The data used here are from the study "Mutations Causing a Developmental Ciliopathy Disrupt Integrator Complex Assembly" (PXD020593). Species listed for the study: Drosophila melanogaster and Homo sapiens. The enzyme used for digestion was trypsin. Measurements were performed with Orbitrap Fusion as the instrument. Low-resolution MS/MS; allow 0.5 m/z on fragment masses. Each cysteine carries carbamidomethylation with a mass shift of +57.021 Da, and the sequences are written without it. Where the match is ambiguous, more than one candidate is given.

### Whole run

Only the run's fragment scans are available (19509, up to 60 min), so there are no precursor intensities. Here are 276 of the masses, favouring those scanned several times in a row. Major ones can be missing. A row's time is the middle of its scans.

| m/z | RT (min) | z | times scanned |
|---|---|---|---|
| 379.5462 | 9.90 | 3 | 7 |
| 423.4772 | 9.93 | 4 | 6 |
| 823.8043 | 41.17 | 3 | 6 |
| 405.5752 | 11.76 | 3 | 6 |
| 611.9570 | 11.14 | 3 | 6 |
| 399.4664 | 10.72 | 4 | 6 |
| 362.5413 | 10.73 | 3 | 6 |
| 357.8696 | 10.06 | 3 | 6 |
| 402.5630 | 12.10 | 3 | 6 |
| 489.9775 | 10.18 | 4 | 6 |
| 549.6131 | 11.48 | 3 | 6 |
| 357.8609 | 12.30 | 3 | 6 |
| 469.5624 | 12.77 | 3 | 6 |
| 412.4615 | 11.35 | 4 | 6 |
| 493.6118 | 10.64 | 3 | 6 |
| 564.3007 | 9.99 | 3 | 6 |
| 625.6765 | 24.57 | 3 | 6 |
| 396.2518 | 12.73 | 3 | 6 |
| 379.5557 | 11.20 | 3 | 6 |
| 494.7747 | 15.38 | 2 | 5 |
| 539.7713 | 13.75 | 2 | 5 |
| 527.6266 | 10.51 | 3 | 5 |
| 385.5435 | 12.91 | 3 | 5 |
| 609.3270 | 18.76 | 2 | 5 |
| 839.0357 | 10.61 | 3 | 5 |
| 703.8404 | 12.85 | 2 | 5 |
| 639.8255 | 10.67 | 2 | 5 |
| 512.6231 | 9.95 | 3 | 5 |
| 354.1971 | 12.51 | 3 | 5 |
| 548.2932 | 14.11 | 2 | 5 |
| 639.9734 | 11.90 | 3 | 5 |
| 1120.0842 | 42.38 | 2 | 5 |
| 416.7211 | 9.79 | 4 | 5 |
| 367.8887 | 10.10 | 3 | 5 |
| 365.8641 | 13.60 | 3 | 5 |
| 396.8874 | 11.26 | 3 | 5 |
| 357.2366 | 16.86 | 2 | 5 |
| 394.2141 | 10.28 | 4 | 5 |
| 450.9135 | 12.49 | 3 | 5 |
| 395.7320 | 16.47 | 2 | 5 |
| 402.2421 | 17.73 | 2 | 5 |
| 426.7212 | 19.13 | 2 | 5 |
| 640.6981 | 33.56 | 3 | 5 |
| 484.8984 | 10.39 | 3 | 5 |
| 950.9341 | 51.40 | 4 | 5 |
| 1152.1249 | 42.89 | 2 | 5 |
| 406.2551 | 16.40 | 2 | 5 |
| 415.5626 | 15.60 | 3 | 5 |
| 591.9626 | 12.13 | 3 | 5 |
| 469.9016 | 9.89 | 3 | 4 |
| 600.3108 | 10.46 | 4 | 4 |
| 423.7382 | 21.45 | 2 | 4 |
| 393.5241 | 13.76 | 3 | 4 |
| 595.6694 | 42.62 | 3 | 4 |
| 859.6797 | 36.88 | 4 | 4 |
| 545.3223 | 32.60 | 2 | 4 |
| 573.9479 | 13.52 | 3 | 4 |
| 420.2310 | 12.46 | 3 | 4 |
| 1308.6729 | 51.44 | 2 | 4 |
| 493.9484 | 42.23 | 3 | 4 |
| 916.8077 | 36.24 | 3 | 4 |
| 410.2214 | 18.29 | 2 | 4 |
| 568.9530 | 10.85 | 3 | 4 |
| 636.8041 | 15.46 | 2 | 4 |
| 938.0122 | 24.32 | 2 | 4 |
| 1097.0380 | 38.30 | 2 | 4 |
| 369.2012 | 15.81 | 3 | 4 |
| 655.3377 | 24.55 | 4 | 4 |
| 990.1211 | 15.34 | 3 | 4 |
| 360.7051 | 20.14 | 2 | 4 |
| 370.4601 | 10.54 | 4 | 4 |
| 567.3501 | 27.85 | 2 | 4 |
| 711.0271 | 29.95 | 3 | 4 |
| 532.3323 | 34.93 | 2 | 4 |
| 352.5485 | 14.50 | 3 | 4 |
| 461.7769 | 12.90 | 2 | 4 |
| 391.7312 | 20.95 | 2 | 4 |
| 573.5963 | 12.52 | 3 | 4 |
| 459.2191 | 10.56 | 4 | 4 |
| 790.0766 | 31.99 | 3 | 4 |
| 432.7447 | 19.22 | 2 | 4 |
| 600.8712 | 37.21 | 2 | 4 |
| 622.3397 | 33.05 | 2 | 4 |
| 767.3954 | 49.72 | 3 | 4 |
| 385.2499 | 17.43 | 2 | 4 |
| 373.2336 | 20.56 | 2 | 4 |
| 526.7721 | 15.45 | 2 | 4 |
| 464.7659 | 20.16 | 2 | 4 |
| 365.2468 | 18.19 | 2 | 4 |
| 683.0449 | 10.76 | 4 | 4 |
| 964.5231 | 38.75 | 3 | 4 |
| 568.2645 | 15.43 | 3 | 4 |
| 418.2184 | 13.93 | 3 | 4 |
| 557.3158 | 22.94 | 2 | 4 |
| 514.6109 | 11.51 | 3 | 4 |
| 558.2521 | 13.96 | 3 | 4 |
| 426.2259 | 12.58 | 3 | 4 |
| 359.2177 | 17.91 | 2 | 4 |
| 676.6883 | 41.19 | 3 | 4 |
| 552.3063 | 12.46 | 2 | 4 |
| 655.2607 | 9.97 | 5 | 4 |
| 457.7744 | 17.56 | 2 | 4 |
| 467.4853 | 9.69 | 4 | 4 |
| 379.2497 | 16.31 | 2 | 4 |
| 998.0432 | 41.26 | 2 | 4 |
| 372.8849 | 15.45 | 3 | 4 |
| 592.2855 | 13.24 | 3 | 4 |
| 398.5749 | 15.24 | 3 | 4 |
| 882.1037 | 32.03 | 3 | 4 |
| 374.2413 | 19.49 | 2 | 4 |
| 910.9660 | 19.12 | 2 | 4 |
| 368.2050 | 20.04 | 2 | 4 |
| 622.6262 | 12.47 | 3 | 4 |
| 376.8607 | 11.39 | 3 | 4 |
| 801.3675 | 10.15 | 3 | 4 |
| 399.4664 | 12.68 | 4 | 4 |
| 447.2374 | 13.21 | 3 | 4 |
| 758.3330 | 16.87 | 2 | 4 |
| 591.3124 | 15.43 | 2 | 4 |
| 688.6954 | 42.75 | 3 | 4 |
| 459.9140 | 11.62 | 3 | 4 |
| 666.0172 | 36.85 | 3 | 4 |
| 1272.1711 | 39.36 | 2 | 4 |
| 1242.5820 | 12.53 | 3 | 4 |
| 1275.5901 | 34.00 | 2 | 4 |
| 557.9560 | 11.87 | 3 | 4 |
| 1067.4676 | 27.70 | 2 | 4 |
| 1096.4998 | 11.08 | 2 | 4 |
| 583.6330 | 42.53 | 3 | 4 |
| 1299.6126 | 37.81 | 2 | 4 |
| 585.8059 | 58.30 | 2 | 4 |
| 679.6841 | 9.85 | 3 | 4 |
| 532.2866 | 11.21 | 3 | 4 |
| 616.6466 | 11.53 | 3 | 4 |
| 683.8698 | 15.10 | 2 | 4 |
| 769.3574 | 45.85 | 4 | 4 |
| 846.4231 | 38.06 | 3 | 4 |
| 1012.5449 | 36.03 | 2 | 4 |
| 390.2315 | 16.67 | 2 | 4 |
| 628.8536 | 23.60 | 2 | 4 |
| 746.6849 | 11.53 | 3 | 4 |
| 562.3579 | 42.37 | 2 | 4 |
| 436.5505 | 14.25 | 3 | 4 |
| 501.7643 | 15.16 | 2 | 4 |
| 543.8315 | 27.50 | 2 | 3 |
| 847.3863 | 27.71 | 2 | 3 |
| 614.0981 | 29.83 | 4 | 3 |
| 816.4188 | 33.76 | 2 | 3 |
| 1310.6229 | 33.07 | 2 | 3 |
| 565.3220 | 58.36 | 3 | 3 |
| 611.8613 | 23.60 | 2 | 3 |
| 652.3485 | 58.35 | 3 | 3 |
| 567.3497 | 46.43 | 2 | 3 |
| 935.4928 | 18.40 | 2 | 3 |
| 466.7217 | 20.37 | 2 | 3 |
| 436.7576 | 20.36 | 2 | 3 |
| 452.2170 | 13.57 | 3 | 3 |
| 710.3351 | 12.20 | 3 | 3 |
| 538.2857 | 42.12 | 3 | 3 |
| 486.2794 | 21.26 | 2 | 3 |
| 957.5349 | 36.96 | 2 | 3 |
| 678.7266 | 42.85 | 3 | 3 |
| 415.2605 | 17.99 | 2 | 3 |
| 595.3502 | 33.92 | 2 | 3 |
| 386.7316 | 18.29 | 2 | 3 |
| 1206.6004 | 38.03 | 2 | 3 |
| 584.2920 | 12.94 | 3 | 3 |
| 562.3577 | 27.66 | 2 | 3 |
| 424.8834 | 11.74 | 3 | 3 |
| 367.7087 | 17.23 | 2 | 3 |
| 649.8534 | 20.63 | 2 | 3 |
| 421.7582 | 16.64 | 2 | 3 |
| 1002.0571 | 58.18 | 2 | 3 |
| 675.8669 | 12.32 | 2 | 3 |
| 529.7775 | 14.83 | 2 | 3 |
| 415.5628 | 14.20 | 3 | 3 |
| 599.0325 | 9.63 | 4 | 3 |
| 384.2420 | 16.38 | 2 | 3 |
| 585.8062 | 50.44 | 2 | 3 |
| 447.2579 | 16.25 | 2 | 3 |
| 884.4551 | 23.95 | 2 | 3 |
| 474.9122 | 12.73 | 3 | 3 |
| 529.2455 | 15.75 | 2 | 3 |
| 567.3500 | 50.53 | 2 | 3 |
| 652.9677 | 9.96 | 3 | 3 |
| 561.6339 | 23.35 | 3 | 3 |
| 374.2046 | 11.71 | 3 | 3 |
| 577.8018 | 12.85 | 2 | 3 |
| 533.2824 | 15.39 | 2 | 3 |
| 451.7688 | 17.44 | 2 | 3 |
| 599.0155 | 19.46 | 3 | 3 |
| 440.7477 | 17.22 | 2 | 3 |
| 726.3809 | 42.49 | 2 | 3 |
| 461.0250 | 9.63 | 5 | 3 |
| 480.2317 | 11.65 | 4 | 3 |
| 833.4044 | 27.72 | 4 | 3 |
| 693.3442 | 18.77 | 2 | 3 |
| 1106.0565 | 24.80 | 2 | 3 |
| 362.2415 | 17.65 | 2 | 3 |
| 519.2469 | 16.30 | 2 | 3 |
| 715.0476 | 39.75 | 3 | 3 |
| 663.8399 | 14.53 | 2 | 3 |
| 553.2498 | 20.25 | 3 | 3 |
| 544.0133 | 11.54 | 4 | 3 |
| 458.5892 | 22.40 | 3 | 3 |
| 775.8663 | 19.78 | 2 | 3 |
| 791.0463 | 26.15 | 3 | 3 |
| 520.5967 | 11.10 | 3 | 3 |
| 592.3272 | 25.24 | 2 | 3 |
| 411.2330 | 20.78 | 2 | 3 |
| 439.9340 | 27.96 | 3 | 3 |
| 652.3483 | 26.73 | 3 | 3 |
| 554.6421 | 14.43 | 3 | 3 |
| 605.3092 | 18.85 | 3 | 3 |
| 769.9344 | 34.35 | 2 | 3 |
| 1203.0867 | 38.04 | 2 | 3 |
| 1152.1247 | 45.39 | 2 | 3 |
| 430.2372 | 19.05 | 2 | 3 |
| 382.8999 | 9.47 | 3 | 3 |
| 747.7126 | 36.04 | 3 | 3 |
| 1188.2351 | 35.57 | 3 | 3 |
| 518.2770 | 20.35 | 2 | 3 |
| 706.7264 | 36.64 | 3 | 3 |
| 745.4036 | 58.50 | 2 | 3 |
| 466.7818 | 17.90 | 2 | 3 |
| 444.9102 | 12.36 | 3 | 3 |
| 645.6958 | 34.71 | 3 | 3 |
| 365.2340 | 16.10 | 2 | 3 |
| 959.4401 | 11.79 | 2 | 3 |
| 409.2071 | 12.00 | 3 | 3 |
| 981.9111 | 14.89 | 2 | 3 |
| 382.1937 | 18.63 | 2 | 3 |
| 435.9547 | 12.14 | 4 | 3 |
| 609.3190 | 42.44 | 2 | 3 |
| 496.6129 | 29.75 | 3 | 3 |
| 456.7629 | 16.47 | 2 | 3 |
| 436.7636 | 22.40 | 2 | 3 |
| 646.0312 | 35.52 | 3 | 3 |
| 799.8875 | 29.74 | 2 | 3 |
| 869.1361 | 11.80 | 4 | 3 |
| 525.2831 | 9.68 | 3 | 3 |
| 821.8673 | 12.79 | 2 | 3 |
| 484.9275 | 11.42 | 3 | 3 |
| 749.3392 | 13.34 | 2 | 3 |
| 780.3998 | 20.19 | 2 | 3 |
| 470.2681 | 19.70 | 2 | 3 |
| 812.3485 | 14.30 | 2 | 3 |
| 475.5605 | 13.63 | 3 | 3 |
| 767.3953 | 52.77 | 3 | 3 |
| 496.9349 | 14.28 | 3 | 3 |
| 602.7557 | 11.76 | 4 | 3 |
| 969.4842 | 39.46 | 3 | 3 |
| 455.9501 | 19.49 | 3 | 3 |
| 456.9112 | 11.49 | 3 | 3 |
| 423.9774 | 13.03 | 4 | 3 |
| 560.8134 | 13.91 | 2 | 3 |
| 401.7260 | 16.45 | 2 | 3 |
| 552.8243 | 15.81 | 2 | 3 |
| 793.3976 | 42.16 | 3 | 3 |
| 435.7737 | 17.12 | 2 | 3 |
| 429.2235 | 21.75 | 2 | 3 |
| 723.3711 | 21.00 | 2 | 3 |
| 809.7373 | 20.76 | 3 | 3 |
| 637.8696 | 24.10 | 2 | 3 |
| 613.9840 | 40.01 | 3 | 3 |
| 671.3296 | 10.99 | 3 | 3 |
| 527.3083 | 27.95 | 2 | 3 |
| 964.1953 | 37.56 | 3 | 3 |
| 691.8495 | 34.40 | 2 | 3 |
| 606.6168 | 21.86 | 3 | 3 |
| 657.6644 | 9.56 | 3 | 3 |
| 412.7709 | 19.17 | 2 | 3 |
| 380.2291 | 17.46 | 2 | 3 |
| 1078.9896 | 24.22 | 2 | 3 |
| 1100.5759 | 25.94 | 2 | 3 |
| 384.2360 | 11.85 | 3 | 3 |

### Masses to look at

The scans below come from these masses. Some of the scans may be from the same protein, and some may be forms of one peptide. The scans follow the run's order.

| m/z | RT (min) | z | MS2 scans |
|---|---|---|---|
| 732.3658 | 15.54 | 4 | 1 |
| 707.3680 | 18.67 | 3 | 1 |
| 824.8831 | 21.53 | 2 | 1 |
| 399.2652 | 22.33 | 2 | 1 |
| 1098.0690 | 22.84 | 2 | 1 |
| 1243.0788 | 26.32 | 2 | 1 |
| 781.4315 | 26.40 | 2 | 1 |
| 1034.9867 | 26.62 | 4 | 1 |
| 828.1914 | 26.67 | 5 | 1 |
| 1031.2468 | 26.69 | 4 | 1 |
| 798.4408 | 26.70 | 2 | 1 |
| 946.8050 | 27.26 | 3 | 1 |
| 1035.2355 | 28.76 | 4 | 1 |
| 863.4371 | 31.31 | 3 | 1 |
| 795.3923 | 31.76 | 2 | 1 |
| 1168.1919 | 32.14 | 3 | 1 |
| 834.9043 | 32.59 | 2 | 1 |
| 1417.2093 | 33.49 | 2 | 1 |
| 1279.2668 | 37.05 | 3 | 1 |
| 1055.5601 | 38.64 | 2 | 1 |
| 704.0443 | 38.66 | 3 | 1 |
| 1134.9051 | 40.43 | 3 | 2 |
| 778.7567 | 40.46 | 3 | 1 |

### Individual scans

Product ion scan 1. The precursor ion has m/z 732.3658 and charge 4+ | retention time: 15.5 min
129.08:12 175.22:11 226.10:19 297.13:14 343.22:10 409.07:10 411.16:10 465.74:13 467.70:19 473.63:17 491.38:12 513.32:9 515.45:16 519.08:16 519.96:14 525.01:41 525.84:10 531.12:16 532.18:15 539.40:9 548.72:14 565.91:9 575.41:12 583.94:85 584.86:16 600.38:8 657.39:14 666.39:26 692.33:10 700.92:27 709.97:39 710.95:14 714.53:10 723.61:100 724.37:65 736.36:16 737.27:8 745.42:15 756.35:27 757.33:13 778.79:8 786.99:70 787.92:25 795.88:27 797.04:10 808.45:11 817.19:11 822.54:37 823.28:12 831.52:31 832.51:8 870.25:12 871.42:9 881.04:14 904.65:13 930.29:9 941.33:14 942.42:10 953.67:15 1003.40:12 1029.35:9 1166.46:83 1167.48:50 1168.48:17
Peptide matches:
1. HQGDGNAHIVTSNSATAVPQANPQTSPVK [99%]
Ions assigned: y3 = 343.22 | b8^2 = 409.07 | b9^2 = 465.74 | b14^3 = 473.63 | b10^2 = 515.45 | y5 = 531.12 | b11^2 = 565.91 | y11^2 = 583.94 | b13^2 = 666.39 | b14-H2O^2 = 700.92 | b14^2 = 709.97 | b15-H2O^2 = 736.36 | b15^2 = 745.42 | y7 = 756.35 | y7 iso1 = 757.33 | b16-H2O^2 = 786.99 | b16^2 = 795.88 | b8 = 817.19 | b17-H2O^2 = 822.54 | b17^2 = 831.52 | y8 = 870.25 | b18^2 = 881.04 | b9 = 930.29 | y9 = 941.33 | y9 iso1 = 942.42 | b10 = 1029.35 | y11 = 1166.46 | y11 iso1 = 1167.48

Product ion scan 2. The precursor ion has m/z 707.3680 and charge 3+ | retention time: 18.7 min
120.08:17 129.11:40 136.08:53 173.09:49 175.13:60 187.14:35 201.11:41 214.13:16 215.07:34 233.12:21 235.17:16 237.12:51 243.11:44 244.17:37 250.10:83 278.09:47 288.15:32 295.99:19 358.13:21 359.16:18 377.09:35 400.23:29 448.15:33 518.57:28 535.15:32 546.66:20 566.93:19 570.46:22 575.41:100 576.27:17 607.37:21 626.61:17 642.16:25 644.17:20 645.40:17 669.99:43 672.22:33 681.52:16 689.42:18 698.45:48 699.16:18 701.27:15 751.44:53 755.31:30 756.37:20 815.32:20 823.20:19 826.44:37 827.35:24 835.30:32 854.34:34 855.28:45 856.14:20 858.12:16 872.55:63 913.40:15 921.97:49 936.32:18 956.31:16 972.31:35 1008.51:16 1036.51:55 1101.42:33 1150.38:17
Peptide matches:
1. NYVNQYSTNPIALNKPQR [99%]
Ions assigned: imm. Y = 136.08 | y1 = 175.13 | a2 = 250.10 | b2 = 278.09 | b3 = 377.09 | y3 = 400.23 | y11^2 = 626.61 | y12^2 = 669.99 | y13^2 = 751.44 | y6 = 755.31 | y14^2 = 815.32 | y7 = 826.44 | y7 iso1 = 827.35 | y15^2 = 872.55 | y16^2 = 921.97 | y9 = 1036.51

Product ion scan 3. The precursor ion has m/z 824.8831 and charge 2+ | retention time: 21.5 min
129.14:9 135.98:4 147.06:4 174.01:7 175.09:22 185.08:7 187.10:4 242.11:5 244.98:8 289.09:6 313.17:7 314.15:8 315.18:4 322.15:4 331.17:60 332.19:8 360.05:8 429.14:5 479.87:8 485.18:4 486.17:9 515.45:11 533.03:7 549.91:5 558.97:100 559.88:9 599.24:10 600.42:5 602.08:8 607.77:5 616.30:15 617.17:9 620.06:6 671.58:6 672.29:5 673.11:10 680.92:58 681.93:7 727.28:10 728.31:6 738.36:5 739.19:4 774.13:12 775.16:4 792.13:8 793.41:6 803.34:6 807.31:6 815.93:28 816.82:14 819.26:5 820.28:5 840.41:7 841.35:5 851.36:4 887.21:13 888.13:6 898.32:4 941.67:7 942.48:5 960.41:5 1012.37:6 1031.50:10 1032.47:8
Peptide matches:
1. (ac)-MDEDSATIQLGDRR [99%]
Ions assigned: b1 = 174.01 | y1 = 175.09 | b2 = 289.09 | y2-H2O = 313.17 | y2-NH3 = 314.15 | y2 = 331.17 | y8^2 = 479.87 | y4-H2O = 485.18 | y4-NH3 = 486.17 | y9^2 = 515.45 | b4 = 533.03 | y10^2 = 558.97 | y5-NH3 = 599.24 | y5-NH3 iso1 = 600.42 | b5-H2O = 602.08 | y5 = 616.30 | b5 = 620.06 | b6-H2O = 673.11 | y12^2 = 680.92 | y6-NH3 = 727.28 | y6-NH3 iso1 = 728.31 | b7-H2O = 774.13 | b7-H2O iso1 = 775.16 | b7 = 792.13 | p-H2O^2 = 815.93 | y7-NH3 = 840.41 | y7-NH3 iso1 = 841.35 | b8-H2O = 887.21 | b8-H2O iso1 = 888.13

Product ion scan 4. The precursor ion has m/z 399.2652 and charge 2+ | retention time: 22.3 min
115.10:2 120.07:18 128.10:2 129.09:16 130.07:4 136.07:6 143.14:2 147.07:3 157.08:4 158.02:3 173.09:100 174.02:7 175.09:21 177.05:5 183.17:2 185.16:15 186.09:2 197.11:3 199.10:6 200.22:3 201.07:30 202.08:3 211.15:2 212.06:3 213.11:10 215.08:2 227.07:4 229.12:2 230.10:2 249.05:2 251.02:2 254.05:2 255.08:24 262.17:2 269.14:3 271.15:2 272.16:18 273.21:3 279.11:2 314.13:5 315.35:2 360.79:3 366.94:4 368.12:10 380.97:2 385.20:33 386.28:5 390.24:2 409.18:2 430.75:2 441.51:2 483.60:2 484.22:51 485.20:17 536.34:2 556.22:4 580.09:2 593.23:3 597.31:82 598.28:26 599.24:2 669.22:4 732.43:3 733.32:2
Peptide matches:
1. SLLVLPR [99%]
Ions assigned: y1-H2O = 157.08 | a2 = 173.09 | y1 = 175.09 | b2 = 201.07 | y2-NH3 = 255.08 | y2 = 272.16 | b3 = 314.13 | y3-NH3 = 368.12 | y3 = 385.20 | y3 iso1 = 386.28 | y4 = 484.22 | y4 iso1 = 485.20 | y5 = 597.31 | y5 iso1 = 598.28

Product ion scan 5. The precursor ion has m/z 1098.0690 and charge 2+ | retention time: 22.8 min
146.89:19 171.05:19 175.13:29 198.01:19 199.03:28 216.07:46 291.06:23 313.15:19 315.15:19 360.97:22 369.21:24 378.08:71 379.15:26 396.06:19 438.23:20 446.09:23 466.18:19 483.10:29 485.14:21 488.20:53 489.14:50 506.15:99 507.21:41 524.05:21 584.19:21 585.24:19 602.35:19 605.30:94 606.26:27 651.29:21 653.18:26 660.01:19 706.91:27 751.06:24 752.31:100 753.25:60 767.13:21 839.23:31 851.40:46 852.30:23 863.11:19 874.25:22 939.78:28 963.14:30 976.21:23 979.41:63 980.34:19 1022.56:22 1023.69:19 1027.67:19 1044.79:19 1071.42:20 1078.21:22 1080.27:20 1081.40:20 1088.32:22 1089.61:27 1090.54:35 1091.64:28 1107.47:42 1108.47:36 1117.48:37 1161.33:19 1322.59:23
Peptide matches:
1. VVNTSTSGQTLQQVFVQSGSK [99%]
Ions assigned: y1 = 146.89 | a2 = 171.05 | b2 = 199.03 | y2-H2O = 216.07 | y3 = 291.06 | b3 = 313.15 | y4 = 378.08 | y4 iso1 = 379.15 | b4-H2O = 396.06 | b5-H2O = 483.10 | y5-H2O = 488.20 | y5 = 506.15 | y5 iso1 = 507.21 | b6-H2O = 584.19 | b6 = 602.35 | y6 = 605.30 | y6 iso1 = 606.26 | y7 = 752.31 | y7 iso1 = 753.25 | y8 = 851.40 | y8 iso1 = 852.30 | b9 = 874.25 | y9 = 979.41 | y9 iso1 = 980.34 | b11-NH3 = 1071.42 | y10 = 1107.47 | y10 iso1 = 1108.47

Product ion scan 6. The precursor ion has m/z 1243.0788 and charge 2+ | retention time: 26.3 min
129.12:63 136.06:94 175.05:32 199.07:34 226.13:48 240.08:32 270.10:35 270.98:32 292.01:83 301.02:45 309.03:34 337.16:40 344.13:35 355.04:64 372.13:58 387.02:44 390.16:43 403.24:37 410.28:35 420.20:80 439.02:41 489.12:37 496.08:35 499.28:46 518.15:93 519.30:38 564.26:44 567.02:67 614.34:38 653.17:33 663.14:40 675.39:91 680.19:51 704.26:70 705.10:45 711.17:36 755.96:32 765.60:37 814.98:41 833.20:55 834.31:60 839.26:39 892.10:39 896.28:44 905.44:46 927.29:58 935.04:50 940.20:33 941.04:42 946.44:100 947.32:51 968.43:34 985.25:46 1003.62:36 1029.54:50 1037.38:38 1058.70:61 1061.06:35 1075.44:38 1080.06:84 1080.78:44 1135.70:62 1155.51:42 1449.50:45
Peptide matches:
1. YQQFLNQNPNYEIEWQTNR [99%]
Ions assigned: y1 = 175.05 | b2 = 292.01 | y3 = 390.16 | b3 = 420.20 | y4 = 518.15 | y4 iso1 = 519.30 | b4 = 567.02 | b5 = 680.19 | y5 = 704.26 | y6 = 833.20 | y7 = 946.44 | y7 iso1 = 947.32 | y8 = 1075.44 | y11 = 1449.50

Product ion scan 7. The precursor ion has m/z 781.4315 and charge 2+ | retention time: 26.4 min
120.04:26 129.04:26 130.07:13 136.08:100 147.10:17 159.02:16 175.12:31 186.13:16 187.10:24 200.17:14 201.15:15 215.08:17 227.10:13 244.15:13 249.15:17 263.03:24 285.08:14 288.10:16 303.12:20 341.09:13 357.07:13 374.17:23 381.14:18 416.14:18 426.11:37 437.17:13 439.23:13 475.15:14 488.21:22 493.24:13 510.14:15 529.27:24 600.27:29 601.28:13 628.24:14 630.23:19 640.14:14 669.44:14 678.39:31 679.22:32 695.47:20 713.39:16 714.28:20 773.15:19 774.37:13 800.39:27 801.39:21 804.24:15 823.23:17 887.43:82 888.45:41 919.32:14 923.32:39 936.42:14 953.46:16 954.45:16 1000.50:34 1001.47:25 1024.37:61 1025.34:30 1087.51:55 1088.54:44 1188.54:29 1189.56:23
Peptide matches:
1. TSNATSLSSLALQLR [99%]
Ions assigned: y1 = 175.12 | b3-H2O = 285.08 | y2 = 288.10 | b3 = 303.12 | b4-NH3 = 357.07 | b4 = 374.17 | y3 = 416.14 | b5 = 475.15 | y4 = 529.27 | y5 = 600.27 | y5 iso1 = 601.28 | y12^2 = 630.23 | y13-H2O^2 = 678.39 | y6 = 713.39 | y7 = 800.39 | y8 = 887.43 | y8 iso1 = 888.45 | y9 = 1000.50 | y9 iso1 = 1001.47 | y10 = 1087.51 | y10 iso1 = 1088.54 | y11 = 1188.54 | y11 iso1 = 1189.56

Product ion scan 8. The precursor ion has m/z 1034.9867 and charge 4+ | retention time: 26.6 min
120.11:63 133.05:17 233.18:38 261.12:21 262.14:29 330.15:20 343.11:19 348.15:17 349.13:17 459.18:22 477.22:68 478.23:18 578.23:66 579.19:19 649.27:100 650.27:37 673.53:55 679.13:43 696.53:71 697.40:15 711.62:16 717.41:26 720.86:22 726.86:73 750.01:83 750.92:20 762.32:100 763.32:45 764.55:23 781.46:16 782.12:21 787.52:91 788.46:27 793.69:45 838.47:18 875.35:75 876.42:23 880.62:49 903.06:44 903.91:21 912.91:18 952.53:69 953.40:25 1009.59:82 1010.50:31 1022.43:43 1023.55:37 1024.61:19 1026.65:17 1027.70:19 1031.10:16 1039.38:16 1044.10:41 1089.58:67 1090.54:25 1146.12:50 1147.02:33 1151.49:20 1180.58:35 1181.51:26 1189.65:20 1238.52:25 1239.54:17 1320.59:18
Peptide matches:
1. NNNTSKPSHTVDAHTAEVNCLSFNPYSEFILATGSADK [99%]
Ions assigned: imm. F = 120.11 | y2 = 262.14 | b6^2 = 330.15 | b3 = 343.11 | y5-H2O = 459.18 | y5 = 477.22 | y5 iso1 = 478.23 | y6 = 578.23 | y6 iso1 = 579.19 | y7 = 649.27 | y7 iso1 = 650.27 | b19^3 = 673.53 | b20^3 = 726.86 | y14^2 = 750.01 | y8 = 762.32 | y8 iso1 = 763.32 | b16^2 = 838.47 | y9 = 875.35 | y9 iso1 = 876.42 | b24^3 or y16^2 = 880.62 | b17^2 = 903.06 | b25^3 = 912.91 | b18^2 = 952.53 | b19^2 = 1009.59 | y10 = 1022.43 | b28^3 = 1039.38 | b20^2 = 1089.58 | b21^2 = 1146.12 | y11 = 1151.49 | b11 = 1180.58 | b11 iso1 = 1181.51 | b22^2 = 1189.65 | y12 = 1238.52 | y12 iso1 = 1239.54 | b24^2 = 1320.59

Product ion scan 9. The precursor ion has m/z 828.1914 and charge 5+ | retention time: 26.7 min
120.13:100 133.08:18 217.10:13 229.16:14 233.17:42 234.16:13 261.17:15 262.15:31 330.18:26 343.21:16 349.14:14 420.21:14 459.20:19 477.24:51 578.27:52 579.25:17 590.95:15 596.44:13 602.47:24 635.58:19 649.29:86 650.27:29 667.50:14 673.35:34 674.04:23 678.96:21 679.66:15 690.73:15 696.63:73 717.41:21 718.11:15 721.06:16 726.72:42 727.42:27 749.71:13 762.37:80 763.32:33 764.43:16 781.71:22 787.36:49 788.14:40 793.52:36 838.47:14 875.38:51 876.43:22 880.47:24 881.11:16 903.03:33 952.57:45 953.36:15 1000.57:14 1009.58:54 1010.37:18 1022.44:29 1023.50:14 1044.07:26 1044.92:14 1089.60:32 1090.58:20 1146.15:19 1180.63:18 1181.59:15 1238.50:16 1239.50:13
Same neutral mass as scan 8, at another charge and at about the same time. The peaks in common include that scan's y2, y5, y6, y7, y8, y9, y10 and y12.
Peptide matches:
1. NNNTSKPSHTVDAHTAEVNCLSFNPYSEFILATGSADK [99%]
Ions assigned: imm. F = 120.13 | b2 = 229.16 | y2 = 262.15 | b6^2 = 330.18 | b3 = 343.21 | y4 = 420.21 | y5-H2O = 459.20 | y5 = 477.24 | y6 = 578.27 | y6 iso1 = 579.25 | b11^2 = 590.95 | y7 = 649.29 | y7 iso1 = 650.27 | b19^3 = 673.35 | b20^3 = 726.72 | y8 = 762.37 | y8 iso1 = 763.32 | b22^3 = 793.52 | b16^2 = 838.47 | y9 = 875.38 | y9 iso1 = 876.43 | y16^2 or b24^3 = 880.47 | b17^2 = 903.03 | b18^2 = 952.57 | b19-H2O^2 = 1000.57 | b19^2 = 1009.58 | y10 = 1022.44 | y10 iso1 = 1023.50 | b20^2 = 1089.60 | b21^2 = 1146.15 | b11 or b22-H2O^2 = 1180.63 | y12 = 1238.50 | y12 iso1 = 1239.50

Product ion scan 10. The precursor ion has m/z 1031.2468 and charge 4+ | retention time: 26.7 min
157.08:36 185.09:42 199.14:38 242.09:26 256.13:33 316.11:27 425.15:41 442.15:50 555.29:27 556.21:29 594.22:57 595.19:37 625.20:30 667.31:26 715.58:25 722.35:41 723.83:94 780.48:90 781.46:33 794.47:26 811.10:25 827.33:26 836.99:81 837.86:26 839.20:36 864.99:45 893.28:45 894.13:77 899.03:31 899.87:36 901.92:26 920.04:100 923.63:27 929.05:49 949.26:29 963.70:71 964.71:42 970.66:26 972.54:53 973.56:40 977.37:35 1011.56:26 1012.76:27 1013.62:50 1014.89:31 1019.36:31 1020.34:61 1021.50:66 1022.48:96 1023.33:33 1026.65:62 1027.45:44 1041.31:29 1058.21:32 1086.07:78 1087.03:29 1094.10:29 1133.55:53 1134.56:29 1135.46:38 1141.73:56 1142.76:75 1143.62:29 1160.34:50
Peptide matches:
1. LILGTHTSDEQNHLLIASVQLPSEDAQFDGSHYDNEK [90%]
Ions assigned: a2 = 199.14 | b13^2 = 723.83 | b14^2 = 780.48 | b22^3 = 794.47 | b15^2 = 836.99 | y8 = 949.26 | b18^2 = 972.54 | y27^3 = 1019.36 | b28^3 = 1020.34 | b19^2 = 1022.48 | b20^2 = 1086.07 | y20^2 = 1133.55 | b21^2 = 1142.76

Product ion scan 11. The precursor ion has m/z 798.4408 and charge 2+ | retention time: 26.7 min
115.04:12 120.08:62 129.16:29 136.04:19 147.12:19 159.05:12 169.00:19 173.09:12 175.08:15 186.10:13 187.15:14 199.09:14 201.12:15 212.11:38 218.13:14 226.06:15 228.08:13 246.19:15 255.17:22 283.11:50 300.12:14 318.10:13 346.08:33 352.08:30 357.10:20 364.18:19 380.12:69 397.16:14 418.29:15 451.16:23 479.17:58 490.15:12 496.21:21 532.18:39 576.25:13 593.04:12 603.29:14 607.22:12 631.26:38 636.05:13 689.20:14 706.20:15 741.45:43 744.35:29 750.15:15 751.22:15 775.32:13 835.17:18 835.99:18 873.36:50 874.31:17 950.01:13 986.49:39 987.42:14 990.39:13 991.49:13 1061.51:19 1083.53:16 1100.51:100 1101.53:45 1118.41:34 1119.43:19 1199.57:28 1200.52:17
Peptide matches:
1. GGPANVNLELVNSLAK [99%]
Ions assigned: b2 = 115.04 | y1 = 147.12 | b3 = 212.11 | y2 = 218.13 | b4 = 283.11 | b5-NH3 = 380.12 | b5 = 397.16 | y4 = 418.29 | b6-NH3 = 479.17 | b6 = 496.21 | y5 = 532.18 | y6 = 631.26 | b8-NH3 = 706.20 | y14^2 = 741.45 | y7 = 744.35 | y8 = 873.36 | y8 iso1 = 874.31 | y9 = 986.49 | y9 iso1 = 987.42 | y10-NH3 = 1083.53 | y10 = 1100.51 | y10 iso1 = 1101.53 | y11 = 1199.57 | y11 iso1 = 1200.52

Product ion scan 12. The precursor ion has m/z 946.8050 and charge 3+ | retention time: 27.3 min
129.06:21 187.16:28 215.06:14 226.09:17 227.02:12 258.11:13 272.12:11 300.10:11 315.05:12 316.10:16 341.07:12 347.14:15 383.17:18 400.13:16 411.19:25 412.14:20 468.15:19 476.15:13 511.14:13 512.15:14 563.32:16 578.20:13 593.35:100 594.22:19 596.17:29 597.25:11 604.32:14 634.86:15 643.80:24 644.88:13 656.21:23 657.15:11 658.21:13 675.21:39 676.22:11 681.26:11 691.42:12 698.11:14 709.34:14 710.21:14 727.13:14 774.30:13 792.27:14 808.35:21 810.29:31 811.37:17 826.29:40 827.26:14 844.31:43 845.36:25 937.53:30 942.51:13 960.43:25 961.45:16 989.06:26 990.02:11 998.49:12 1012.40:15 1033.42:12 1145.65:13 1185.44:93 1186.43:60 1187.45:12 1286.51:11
Peptide matches:
1. TIGEEQSVPALEGAGLTPQDAVAQEAEK [99%]
Ions assigned: y1-H2O = 129.06 | a2 = 187.16 | b2 = 215.06 | y2-H2O = 258.11 | b3 = 272.12 | y3 = 347.14 | b4-H2O = 383.17 | y4 = 476.15 | b5-H2O = 512.15 | y11^2 = 593.35 | y5 = 604.32 | y12^2 = 643.80 | b6 = 658.21 | y6 = 675.21 | y6 iso1 = 676.22 | y7 = 774.30 | b8-H2O = 826.29 | b8-H2O iso1 = 827.26 | b8 = 844.31 | y8 = 845.36 | y9 = 960.43 | y9 iso1 = 961.45 | y20^2 = 998.49 | b10 = 1012.40 | b21^2 = 1033.42 | y11 = 1185.44 | y11 iso1 = 1186.43 | y12 = 1286.51

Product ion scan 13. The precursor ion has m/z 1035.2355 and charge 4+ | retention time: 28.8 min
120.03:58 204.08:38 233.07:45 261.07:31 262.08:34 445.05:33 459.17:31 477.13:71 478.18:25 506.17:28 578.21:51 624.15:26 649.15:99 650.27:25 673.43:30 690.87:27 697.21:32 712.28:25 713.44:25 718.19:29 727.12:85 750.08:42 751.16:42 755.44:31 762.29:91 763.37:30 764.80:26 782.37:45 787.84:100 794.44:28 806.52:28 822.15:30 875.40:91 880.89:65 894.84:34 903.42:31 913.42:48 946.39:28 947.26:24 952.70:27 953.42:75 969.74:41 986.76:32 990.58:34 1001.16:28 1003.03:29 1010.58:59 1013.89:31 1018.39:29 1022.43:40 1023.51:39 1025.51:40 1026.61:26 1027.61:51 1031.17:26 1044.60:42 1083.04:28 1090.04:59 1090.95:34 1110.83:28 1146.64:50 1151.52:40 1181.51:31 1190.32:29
Peptide matches:
1. NN(deam)NTSKPSHTVDAHTAEVNCLSFNPYSEFILATGSADK [35%]
2. NNN(deam)TSKPSHTVDAHTAEVNCLSFNPYSEFILATGSADK [35%]
3. N(deam)NNTSKPSHTVDAHTAEVNCLSFNPYSEFILATGSADK [20%]
Too few site-determining ions to place the modification firmly.
Ions assigned, taking the likeliest candidate: imm. F = 120.03 | y2 = 262.08 | b4 = 445.05 | y5 = 477.13 | y5 iso1 = 478.18 | y6 = 578.21 | y7 = 649.15 | y7 iso1 = 650.27 | b20^3 = 727.12 | y8 = 762.29 | y8 iso1 = 763.37 | b21^3 = 764.80 | b15-H2O^2 = 794.44 | y9 = 875.40 | b24^3 or y16^2 = 880.89 | b17^2 = 903.42 | b19-H2O^2 = 1001.16 | y10 = 1022.43 | b20^2 = 1090.04 | b21^2 = 1146.64 | y11 = 1151.52 | b11 = 1181.51 | b22^2 = 1190.32

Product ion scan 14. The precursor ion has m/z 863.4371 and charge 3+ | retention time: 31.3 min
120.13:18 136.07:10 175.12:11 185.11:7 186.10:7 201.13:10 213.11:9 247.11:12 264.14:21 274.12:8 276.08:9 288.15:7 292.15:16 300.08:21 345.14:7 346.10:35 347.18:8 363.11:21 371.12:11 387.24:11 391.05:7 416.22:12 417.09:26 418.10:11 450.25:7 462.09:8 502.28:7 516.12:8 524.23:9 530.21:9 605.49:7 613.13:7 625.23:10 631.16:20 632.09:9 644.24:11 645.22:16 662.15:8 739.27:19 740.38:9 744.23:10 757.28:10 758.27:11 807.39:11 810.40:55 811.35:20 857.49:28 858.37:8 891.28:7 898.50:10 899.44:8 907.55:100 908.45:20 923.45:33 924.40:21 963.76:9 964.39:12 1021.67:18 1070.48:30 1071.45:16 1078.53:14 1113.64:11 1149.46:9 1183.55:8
Peptide matches:
1. QYAALDLPDSSEDLFIANTHVLR [99%]
Ions assigned: imm. F = 120.13 | imm. Y = 136.07 | y1 = 175.12 | a2 = 264.14 | y2 = 288.15 | b2 = 292.15 | b3-H2O = 345.14 | b3-NH3 = 346.10 | b3 = 363.11 | y3 = 387.24 | b4-H2O = 416.22 | b4-NH3 = 417.09 | y4 = 524.23 | b5-NH3 = 530.21 | y16^3 = 605.49 | y5 = 625.23 | b6-H2O = 644.24 | b6-NH3 = 645.22 | b6 = 662.15 | y6 = 739.27 | y6 iso1 = 740.38 | b7-H2O = 757.28 | b7-NH3 or y13^2 = 758.27 | y7 = 810.40 | y7 iso1 = 811.35 | p-H2O^3 = 857.49 | y16-H2O^2 = 898.50 | y16^2 = 907.55 | y8 = 923.45 | y8 iso1 = 924.40 | y17^2 = 964.39 | y18^2 = 1021.67 | y9 = 1070.48 | y9 iso1 = 1071.45 | y19^2 = 1078.53 | y20^2 = 1113.64 | y21^2 = 1149.46 | y10 = 1183.55

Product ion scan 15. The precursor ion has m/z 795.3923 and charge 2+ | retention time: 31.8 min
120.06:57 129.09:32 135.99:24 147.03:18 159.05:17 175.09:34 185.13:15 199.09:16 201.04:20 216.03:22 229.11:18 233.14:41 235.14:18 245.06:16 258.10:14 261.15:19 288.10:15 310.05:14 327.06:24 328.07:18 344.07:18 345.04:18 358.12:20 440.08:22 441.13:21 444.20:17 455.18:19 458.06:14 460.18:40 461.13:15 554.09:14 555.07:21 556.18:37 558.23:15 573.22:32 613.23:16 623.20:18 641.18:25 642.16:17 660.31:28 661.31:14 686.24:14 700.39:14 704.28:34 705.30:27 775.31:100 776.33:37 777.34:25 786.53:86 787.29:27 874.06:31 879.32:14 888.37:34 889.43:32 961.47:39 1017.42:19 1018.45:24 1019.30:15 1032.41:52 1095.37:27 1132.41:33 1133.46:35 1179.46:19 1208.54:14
Peptide matches:
1. QSELDELAMLGIDR [99%]
Ions assigned: y1 = 175.09 | b2 = 216.03 | b3-H2O = 327.06 | b3 = 345.04 | b4-H2O = 440.08 | b4 = 458.06 | y4 = 460.18 | y4 iso1 = 461.13 | b5-H2O = 555.07 | b5-NH3 or y5-NH3 = 556.18 | y5 = 573.22 | y11^2 = 623.20 | y6-H2O = 686.24 | y6 = 704.28 | y7 = 775.31 | y7 iso1 = 776.33 | p-H2O^2 = 786.53 | y8 = 888.37 | y9 = 1017.42 | y10 = 1132.41

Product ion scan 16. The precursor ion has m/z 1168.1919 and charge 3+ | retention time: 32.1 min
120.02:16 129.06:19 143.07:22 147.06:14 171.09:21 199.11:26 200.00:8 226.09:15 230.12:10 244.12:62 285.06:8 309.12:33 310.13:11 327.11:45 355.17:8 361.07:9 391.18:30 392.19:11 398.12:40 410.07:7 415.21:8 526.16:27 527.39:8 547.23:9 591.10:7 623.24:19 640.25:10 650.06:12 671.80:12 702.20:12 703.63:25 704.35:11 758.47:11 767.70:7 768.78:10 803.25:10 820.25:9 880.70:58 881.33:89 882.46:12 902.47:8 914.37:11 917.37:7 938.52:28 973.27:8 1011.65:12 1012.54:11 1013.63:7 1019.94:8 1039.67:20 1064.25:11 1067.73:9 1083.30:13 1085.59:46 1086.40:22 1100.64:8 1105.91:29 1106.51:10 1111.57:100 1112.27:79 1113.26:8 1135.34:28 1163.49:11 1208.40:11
Peptide matches:
1. AVPTQAQNYNFVFFDPEQHWCESCGVFPK [99%]
Ions assigned: imm. F = 120.02 | y1-H2O = 129.06 | a2 = 143.07 | y1 = 147.06 | b2 = 171.09 | y2-H2O = 226.09 | y2 = 244.12 | y3 = 391.18 | y3 iso1 = 392.19 | y7^2 = 398.12 | y5 = 547.23 | y12^2 = 767.70 | y14^2 = 881.33 | y15^2 = 938.52 | y9 = 1083.30 | y17^2 = 1085.59 | y27^3 = 1111.57 | y18^2 = 1135.34 | y19^2 = 1208.40

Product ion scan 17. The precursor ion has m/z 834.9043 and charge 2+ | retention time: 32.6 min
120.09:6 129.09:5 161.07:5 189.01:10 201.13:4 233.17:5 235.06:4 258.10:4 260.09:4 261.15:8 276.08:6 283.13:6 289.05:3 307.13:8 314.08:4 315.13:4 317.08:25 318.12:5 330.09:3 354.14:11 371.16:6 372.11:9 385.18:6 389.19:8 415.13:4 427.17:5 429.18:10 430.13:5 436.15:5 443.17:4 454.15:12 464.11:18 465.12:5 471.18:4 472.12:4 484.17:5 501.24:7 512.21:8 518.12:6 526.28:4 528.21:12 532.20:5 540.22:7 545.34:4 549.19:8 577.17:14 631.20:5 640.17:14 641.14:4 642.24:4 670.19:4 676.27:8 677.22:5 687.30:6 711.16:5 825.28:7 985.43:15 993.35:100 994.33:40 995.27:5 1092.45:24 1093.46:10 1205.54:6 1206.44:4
Peptide matches:
1. GMQFLVPANAWFCK [99%]
Ions assigned: imm. F = 120.09 | y1-H2O = 129.09 | a2 = 161.07 | b2 = 189.01 | y2 = 307.13 | b3 = 317.08 | y3 = 454.15 | b4 = 464.11 | b4 iso1 = 465.12 | a5 = 549.19 | b5 = 577.17 | y4 = 640.17 | y4 iso1 = 641.14 | b6 = 676.27 | y5 = 711.16 | y6 = 825.28 | y8 = 993.35 | y8 iso1 = 994.33 | y9 = 1092.45 | y9 iso1 = 1093.46 | y10 = 1205.54 | y10 iso1 = 1206.44

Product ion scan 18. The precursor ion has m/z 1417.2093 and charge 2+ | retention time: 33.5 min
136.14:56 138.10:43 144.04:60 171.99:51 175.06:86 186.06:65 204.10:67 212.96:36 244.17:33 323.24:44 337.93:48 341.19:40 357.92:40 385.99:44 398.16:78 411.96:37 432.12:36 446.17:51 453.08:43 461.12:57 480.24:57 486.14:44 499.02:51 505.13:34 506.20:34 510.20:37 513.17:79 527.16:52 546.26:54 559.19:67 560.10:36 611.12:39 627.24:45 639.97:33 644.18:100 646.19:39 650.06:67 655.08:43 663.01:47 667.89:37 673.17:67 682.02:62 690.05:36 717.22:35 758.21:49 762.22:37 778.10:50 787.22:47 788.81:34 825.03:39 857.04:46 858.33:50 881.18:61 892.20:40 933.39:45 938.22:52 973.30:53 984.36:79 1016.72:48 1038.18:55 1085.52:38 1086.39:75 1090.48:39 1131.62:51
Peptide matches: unassigned

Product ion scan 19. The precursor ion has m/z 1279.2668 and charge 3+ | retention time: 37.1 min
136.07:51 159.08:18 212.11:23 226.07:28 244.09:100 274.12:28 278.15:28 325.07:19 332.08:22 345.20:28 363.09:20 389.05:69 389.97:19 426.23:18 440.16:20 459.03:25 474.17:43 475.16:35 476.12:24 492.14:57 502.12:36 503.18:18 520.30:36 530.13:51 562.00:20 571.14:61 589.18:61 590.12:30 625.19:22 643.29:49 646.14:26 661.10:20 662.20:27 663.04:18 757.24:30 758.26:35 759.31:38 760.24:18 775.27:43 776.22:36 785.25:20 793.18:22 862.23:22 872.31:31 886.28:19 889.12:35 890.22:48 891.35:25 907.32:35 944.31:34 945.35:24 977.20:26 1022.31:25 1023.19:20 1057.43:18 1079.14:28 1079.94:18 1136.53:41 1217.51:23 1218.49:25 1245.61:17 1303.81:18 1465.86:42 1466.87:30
Peptide matches:
1. EGYGLSWNPNLN(deam)GYLLSASDDHTICLWDINATPK [75%]
2. EGYGLSWNPN(deam)LNGYLLSASDDHTICLWDINATPK [10%]
Too few site-determining ions to place the modification firmly.
Ions assigned, taking the likeliest candidate: imm. Y = 136.07 | imm. W = 159.08 | y2-H2O = 226.07 | y2 = 244.09 | b3-H2O = 332.08 | y3 = 345.20 | b4-H2O = 389.05 | b4-H2O iso1 = 389.97 | b5-H2O = 502.12 | b5 = 520.30 | y5 = 530.13 | b6-H2O = 589.18 | b6-H2O iso1 = 590.12 | y6-H2O = 625.19 | y6 = 643.29 | y7 = 758.26 | b7-H2O = 775.27 | b7 = 793.18 | b8 = 907.32 | y8 = 944.31 | y8 iso1 = 945.35 | y26^3 = 977.20 | y18^2 = 1022.31 | y9 = 1057.43 | y19^2 = 1079.14 | y10 = 1217.51 | y22^2 = 1245.61

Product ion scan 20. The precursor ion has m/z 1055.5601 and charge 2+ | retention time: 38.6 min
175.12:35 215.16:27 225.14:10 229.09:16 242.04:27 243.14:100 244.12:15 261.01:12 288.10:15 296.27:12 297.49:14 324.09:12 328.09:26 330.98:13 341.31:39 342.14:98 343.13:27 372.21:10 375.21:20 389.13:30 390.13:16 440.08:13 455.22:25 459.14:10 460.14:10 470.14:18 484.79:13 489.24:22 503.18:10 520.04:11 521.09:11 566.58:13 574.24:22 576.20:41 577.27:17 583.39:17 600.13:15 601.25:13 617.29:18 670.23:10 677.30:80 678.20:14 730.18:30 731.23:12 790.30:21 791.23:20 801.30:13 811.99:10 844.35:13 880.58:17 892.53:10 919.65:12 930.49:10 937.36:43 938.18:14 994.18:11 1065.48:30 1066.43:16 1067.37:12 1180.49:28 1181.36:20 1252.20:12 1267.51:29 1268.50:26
Peptide matches:
1. LEVLQFLSDQFLTSNSIR [99%]
Ions assigned: y1 = 175.12 | a2 = 215.16 | b2-H2O = 225.14 | b2 = 243.14 | y2 = 288.10 | b3-H2O = 324.09 | b3 = 342.14 | y3 = 375.21 | b4 = 455.22 | y4 = 489.24 | y5 = 576.20 | y5 iso1 = 577.27 | b5 = 583.39 | y6 = 677.30 | y6 iso1 = 678.20 | b6 = 730.18 | b6 iso1 = 731.23 | y7 = 790.30 | b8 = 930.49 | y8 = 937.36 | y8 iso1 = 938.18 | y9 = 1065.48 | y9 iso1 = 1066.43 | y10 = 1180.49 | y10 iso1 = 1181.36 | y11 = 1267.51 | y11 iso1 = 1268.50

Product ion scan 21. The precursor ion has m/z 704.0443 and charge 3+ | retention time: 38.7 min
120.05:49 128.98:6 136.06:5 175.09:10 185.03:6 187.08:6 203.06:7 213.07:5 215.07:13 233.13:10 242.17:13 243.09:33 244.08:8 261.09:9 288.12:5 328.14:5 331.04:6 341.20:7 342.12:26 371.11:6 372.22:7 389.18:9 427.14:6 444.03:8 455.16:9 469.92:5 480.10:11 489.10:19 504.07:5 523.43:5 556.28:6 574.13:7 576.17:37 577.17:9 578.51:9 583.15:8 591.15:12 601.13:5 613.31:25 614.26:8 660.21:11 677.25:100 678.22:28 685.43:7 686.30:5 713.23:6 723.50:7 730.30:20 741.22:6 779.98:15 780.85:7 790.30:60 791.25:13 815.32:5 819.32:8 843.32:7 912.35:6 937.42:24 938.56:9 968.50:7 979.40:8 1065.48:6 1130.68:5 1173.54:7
The same neutral mass as scan 20, at another charge and at about the same time. The peaks in common include that scan's y1, y2, y4, y5, y6, y7, y8 and y9.
Peptide matches:
1. LEVLQFLSDQFLTSNSIR [99%]
Ions assigned: imm. F = 120.05 | y1 = 175.09 | a2 = 215.07 | b2 = 243.09 | y2 = 288.12 | b3 = 342.12 | b4 = 455.16 | y4 = 489.10 | b9^2 = 523.43 | y5 = 576.17 | y5 iso1 = 577.17 | b5 = 583.15 | y10^2 = 591.15 | y6-NH3 = 660.21 | y6 = 677.25 | y6 iso1 = 678.22 | b6-NH3 = 713.23 | b6 = 730.30 | y7 = 790.30 | y7 iso1 = 791.25 | y14-H2O^2 = 819.32 | b7 = 843.32 | y8 = 937.42 | y8 iso1 = 938.56 | b17^2 = 968.50 | y9 = 1065.48 | b10 = 1173.54

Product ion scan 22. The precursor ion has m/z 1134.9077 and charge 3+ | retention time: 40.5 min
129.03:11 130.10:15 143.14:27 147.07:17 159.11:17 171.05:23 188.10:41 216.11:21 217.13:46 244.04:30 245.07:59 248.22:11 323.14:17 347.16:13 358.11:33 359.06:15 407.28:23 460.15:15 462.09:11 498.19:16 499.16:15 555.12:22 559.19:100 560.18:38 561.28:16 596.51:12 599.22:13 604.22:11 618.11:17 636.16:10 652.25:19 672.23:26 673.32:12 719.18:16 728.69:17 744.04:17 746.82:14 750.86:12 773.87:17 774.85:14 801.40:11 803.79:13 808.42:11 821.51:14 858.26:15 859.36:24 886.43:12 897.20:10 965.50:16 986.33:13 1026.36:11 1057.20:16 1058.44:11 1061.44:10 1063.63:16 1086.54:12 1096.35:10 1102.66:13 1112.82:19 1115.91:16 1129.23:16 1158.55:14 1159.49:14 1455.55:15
Peptide matches:
1. NTPFLYDLVM(ox)THALEWPSLTAQWLPDVTK [99%]
Ions assigned: y1-H2O = 129.03 | y1 = 147.07 | imm. W = 159.11 | a2 = 188.10 | b2 = 216.11 | y2 = 248.22 | y3 = 347.16 | b4 = 460.15 | y4 = 462.09 | b5-H2O = 555.12 | y5 = 559.19 | y5 iso1 = 560.18 | y6 = 672.23 | y6 iso1 = 673.32 | b6-NH3 = 719.18 | y14^2 = 821.51 | y7 = 858.26 | y15^2 = 886.43 | b16-H2O^2 = 965.50 | y8 = 986.33 | y10 = 1158.55 | y13 = 1455.55

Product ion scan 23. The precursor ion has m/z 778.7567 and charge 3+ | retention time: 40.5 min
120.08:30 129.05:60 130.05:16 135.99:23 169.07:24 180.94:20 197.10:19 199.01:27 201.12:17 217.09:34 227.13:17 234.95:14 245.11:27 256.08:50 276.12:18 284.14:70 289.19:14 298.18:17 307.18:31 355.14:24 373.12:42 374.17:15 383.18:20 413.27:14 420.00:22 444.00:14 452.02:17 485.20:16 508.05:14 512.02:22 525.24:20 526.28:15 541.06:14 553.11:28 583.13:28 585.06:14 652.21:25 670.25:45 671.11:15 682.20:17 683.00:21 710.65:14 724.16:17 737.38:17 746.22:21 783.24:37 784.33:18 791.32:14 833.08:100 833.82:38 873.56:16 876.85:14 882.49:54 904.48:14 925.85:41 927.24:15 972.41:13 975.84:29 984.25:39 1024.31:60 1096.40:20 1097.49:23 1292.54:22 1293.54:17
Peptide matches:
1. ESAPWVPFKPVLSLLSYLCK [99%]
Ions assigned: imm. F = 120.08 | y1-H2O = 129.05 | imm. Y = 135.99 | b2-H2O = 199.01 | b2 = 217.09 | y2 = 307.18 | y3 = 420.00 | b5-H2O = 553.11 | y4 = 583.13 | b6-H2O or y5-H2O = 652.21 | y5 or b6 = 670.25 | y6 = 783.24 | y14^2 or b15^2 = 833.08 | y15-H2O^2 = 873.56 | b16^2 = 876.85 | y15^2 = 882.49 | y16^2 = 975.84 | y17^2 = 1024.31 | y9 = 1096.40 | y11 = 1292.54 | y11 iso1 = 1293.54

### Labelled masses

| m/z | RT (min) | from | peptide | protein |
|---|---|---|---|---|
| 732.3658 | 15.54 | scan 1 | HQGDGNAHIVTSNSATAVPQANPQTSPVK | E(bx) |
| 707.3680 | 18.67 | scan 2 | NYVNQYSTNPIALNKPQR | E(bx) |
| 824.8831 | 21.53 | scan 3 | (ac)-MDEDSATIQLGDRR | CG9776 |
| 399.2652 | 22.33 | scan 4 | SLLVLPR | E(bx) |
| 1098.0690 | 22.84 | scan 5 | VVNTSTSGQTLQQVFVQSGSK | E(bx) |
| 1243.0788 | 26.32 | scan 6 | YQQFLNQNPNYEIEWQTNR | CG9776 |
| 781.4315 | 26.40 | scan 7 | TSNATSLSSLALQLR | E(bx) |
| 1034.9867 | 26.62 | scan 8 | NNNTSKPSHTVDAHTAEVNCLSFNPYSEFILATGSADK | Caf1-55 |
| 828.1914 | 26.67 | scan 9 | NNNTSKPSHTVDAHTAEVNCLSFNPYSEFILATGSADK | Caf1-55 |
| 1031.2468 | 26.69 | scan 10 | LILGTHTSDEQNHLLIASVQLPSEDAQFDGSHYDNEK | Caf1-55 |
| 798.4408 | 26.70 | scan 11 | GGPANVNLELVNSLAK | E(bx) |
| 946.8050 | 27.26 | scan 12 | TIGEEQSVPALEGAGLTPQDAVAQEAEK | CG9776 |
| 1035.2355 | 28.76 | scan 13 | NN(deam)NTSKPSHTVDAHTAEVNCLSFNPYSEFILATGSADK (site uncertain) | Caf1-55 |
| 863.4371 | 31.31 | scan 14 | QYAALDLPDSSEDLFIANTHVLR | E(bx) |
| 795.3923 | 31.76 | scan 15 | QSELDELAMLGIDR | CG9776 |
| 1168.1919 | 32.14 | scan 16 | AVPTQAQNYNFVFFDPEQHWCESCGVFPK | CG9776 |
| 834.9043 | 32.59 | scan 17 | GMQFLVPANAWFCK | CG9776 |
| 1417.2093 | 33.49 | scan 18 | unknown | - |
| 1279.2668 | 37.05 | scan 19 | EGYGLSWNPNLN(deam)GYLLSASDDHTICLWDINATPK (site uncertain) | Caf1-55 |
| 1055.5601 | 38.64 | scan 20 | LEVLQFLSDQFLTSNSIR | E(bx) |
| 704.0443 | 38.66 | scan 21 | LEVLQFLSDQFLTSNSIR | E(bx) |
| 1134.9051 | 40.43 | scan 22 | NTPFLYDLVM(ox)THALEWPSLTAQWLPDVTK | Caf1-55 |
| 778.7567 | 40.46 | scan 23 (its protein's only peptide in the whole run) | ESAPWVPFKPVLSLLSYLCK | Inos (rests on one peptide) |

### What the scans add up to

- Scans 1, 2, 4, 5, 7, 11, 14, 20 and 21: 8 peptides of Nucleosome-remodeling factor subunit NURF301 (E(bx), Q9W0T1, Drosophila melanogaster). These scans cover residues 171-193, 310-327, 563-580, 918-933, 1269-1275, 1320-1334, 1731-1751 and 1970-1998 of its 2669 residues.
- Scans 3, 6, 12, 15, 16 and 17: 6 peptides of Zinc finger matrin-type protein CG9776 (CG9776, Q9V468, Drosophila melanogaster). These scans cover residues 1-14, 267-294, 460-488, 536-549, 574-592 and 1238-1251 of its 1260 residues.
- Scans 8, 9, 10, 13, 19 and 22: 4 peptides of Chromatin assembly factor 1 p55 subunit (Caf1-55, Q24572, Drosophila melanogaster). These scans cover residues 31-59, 70-106, 183-216 and 263-300 of its 430 residues.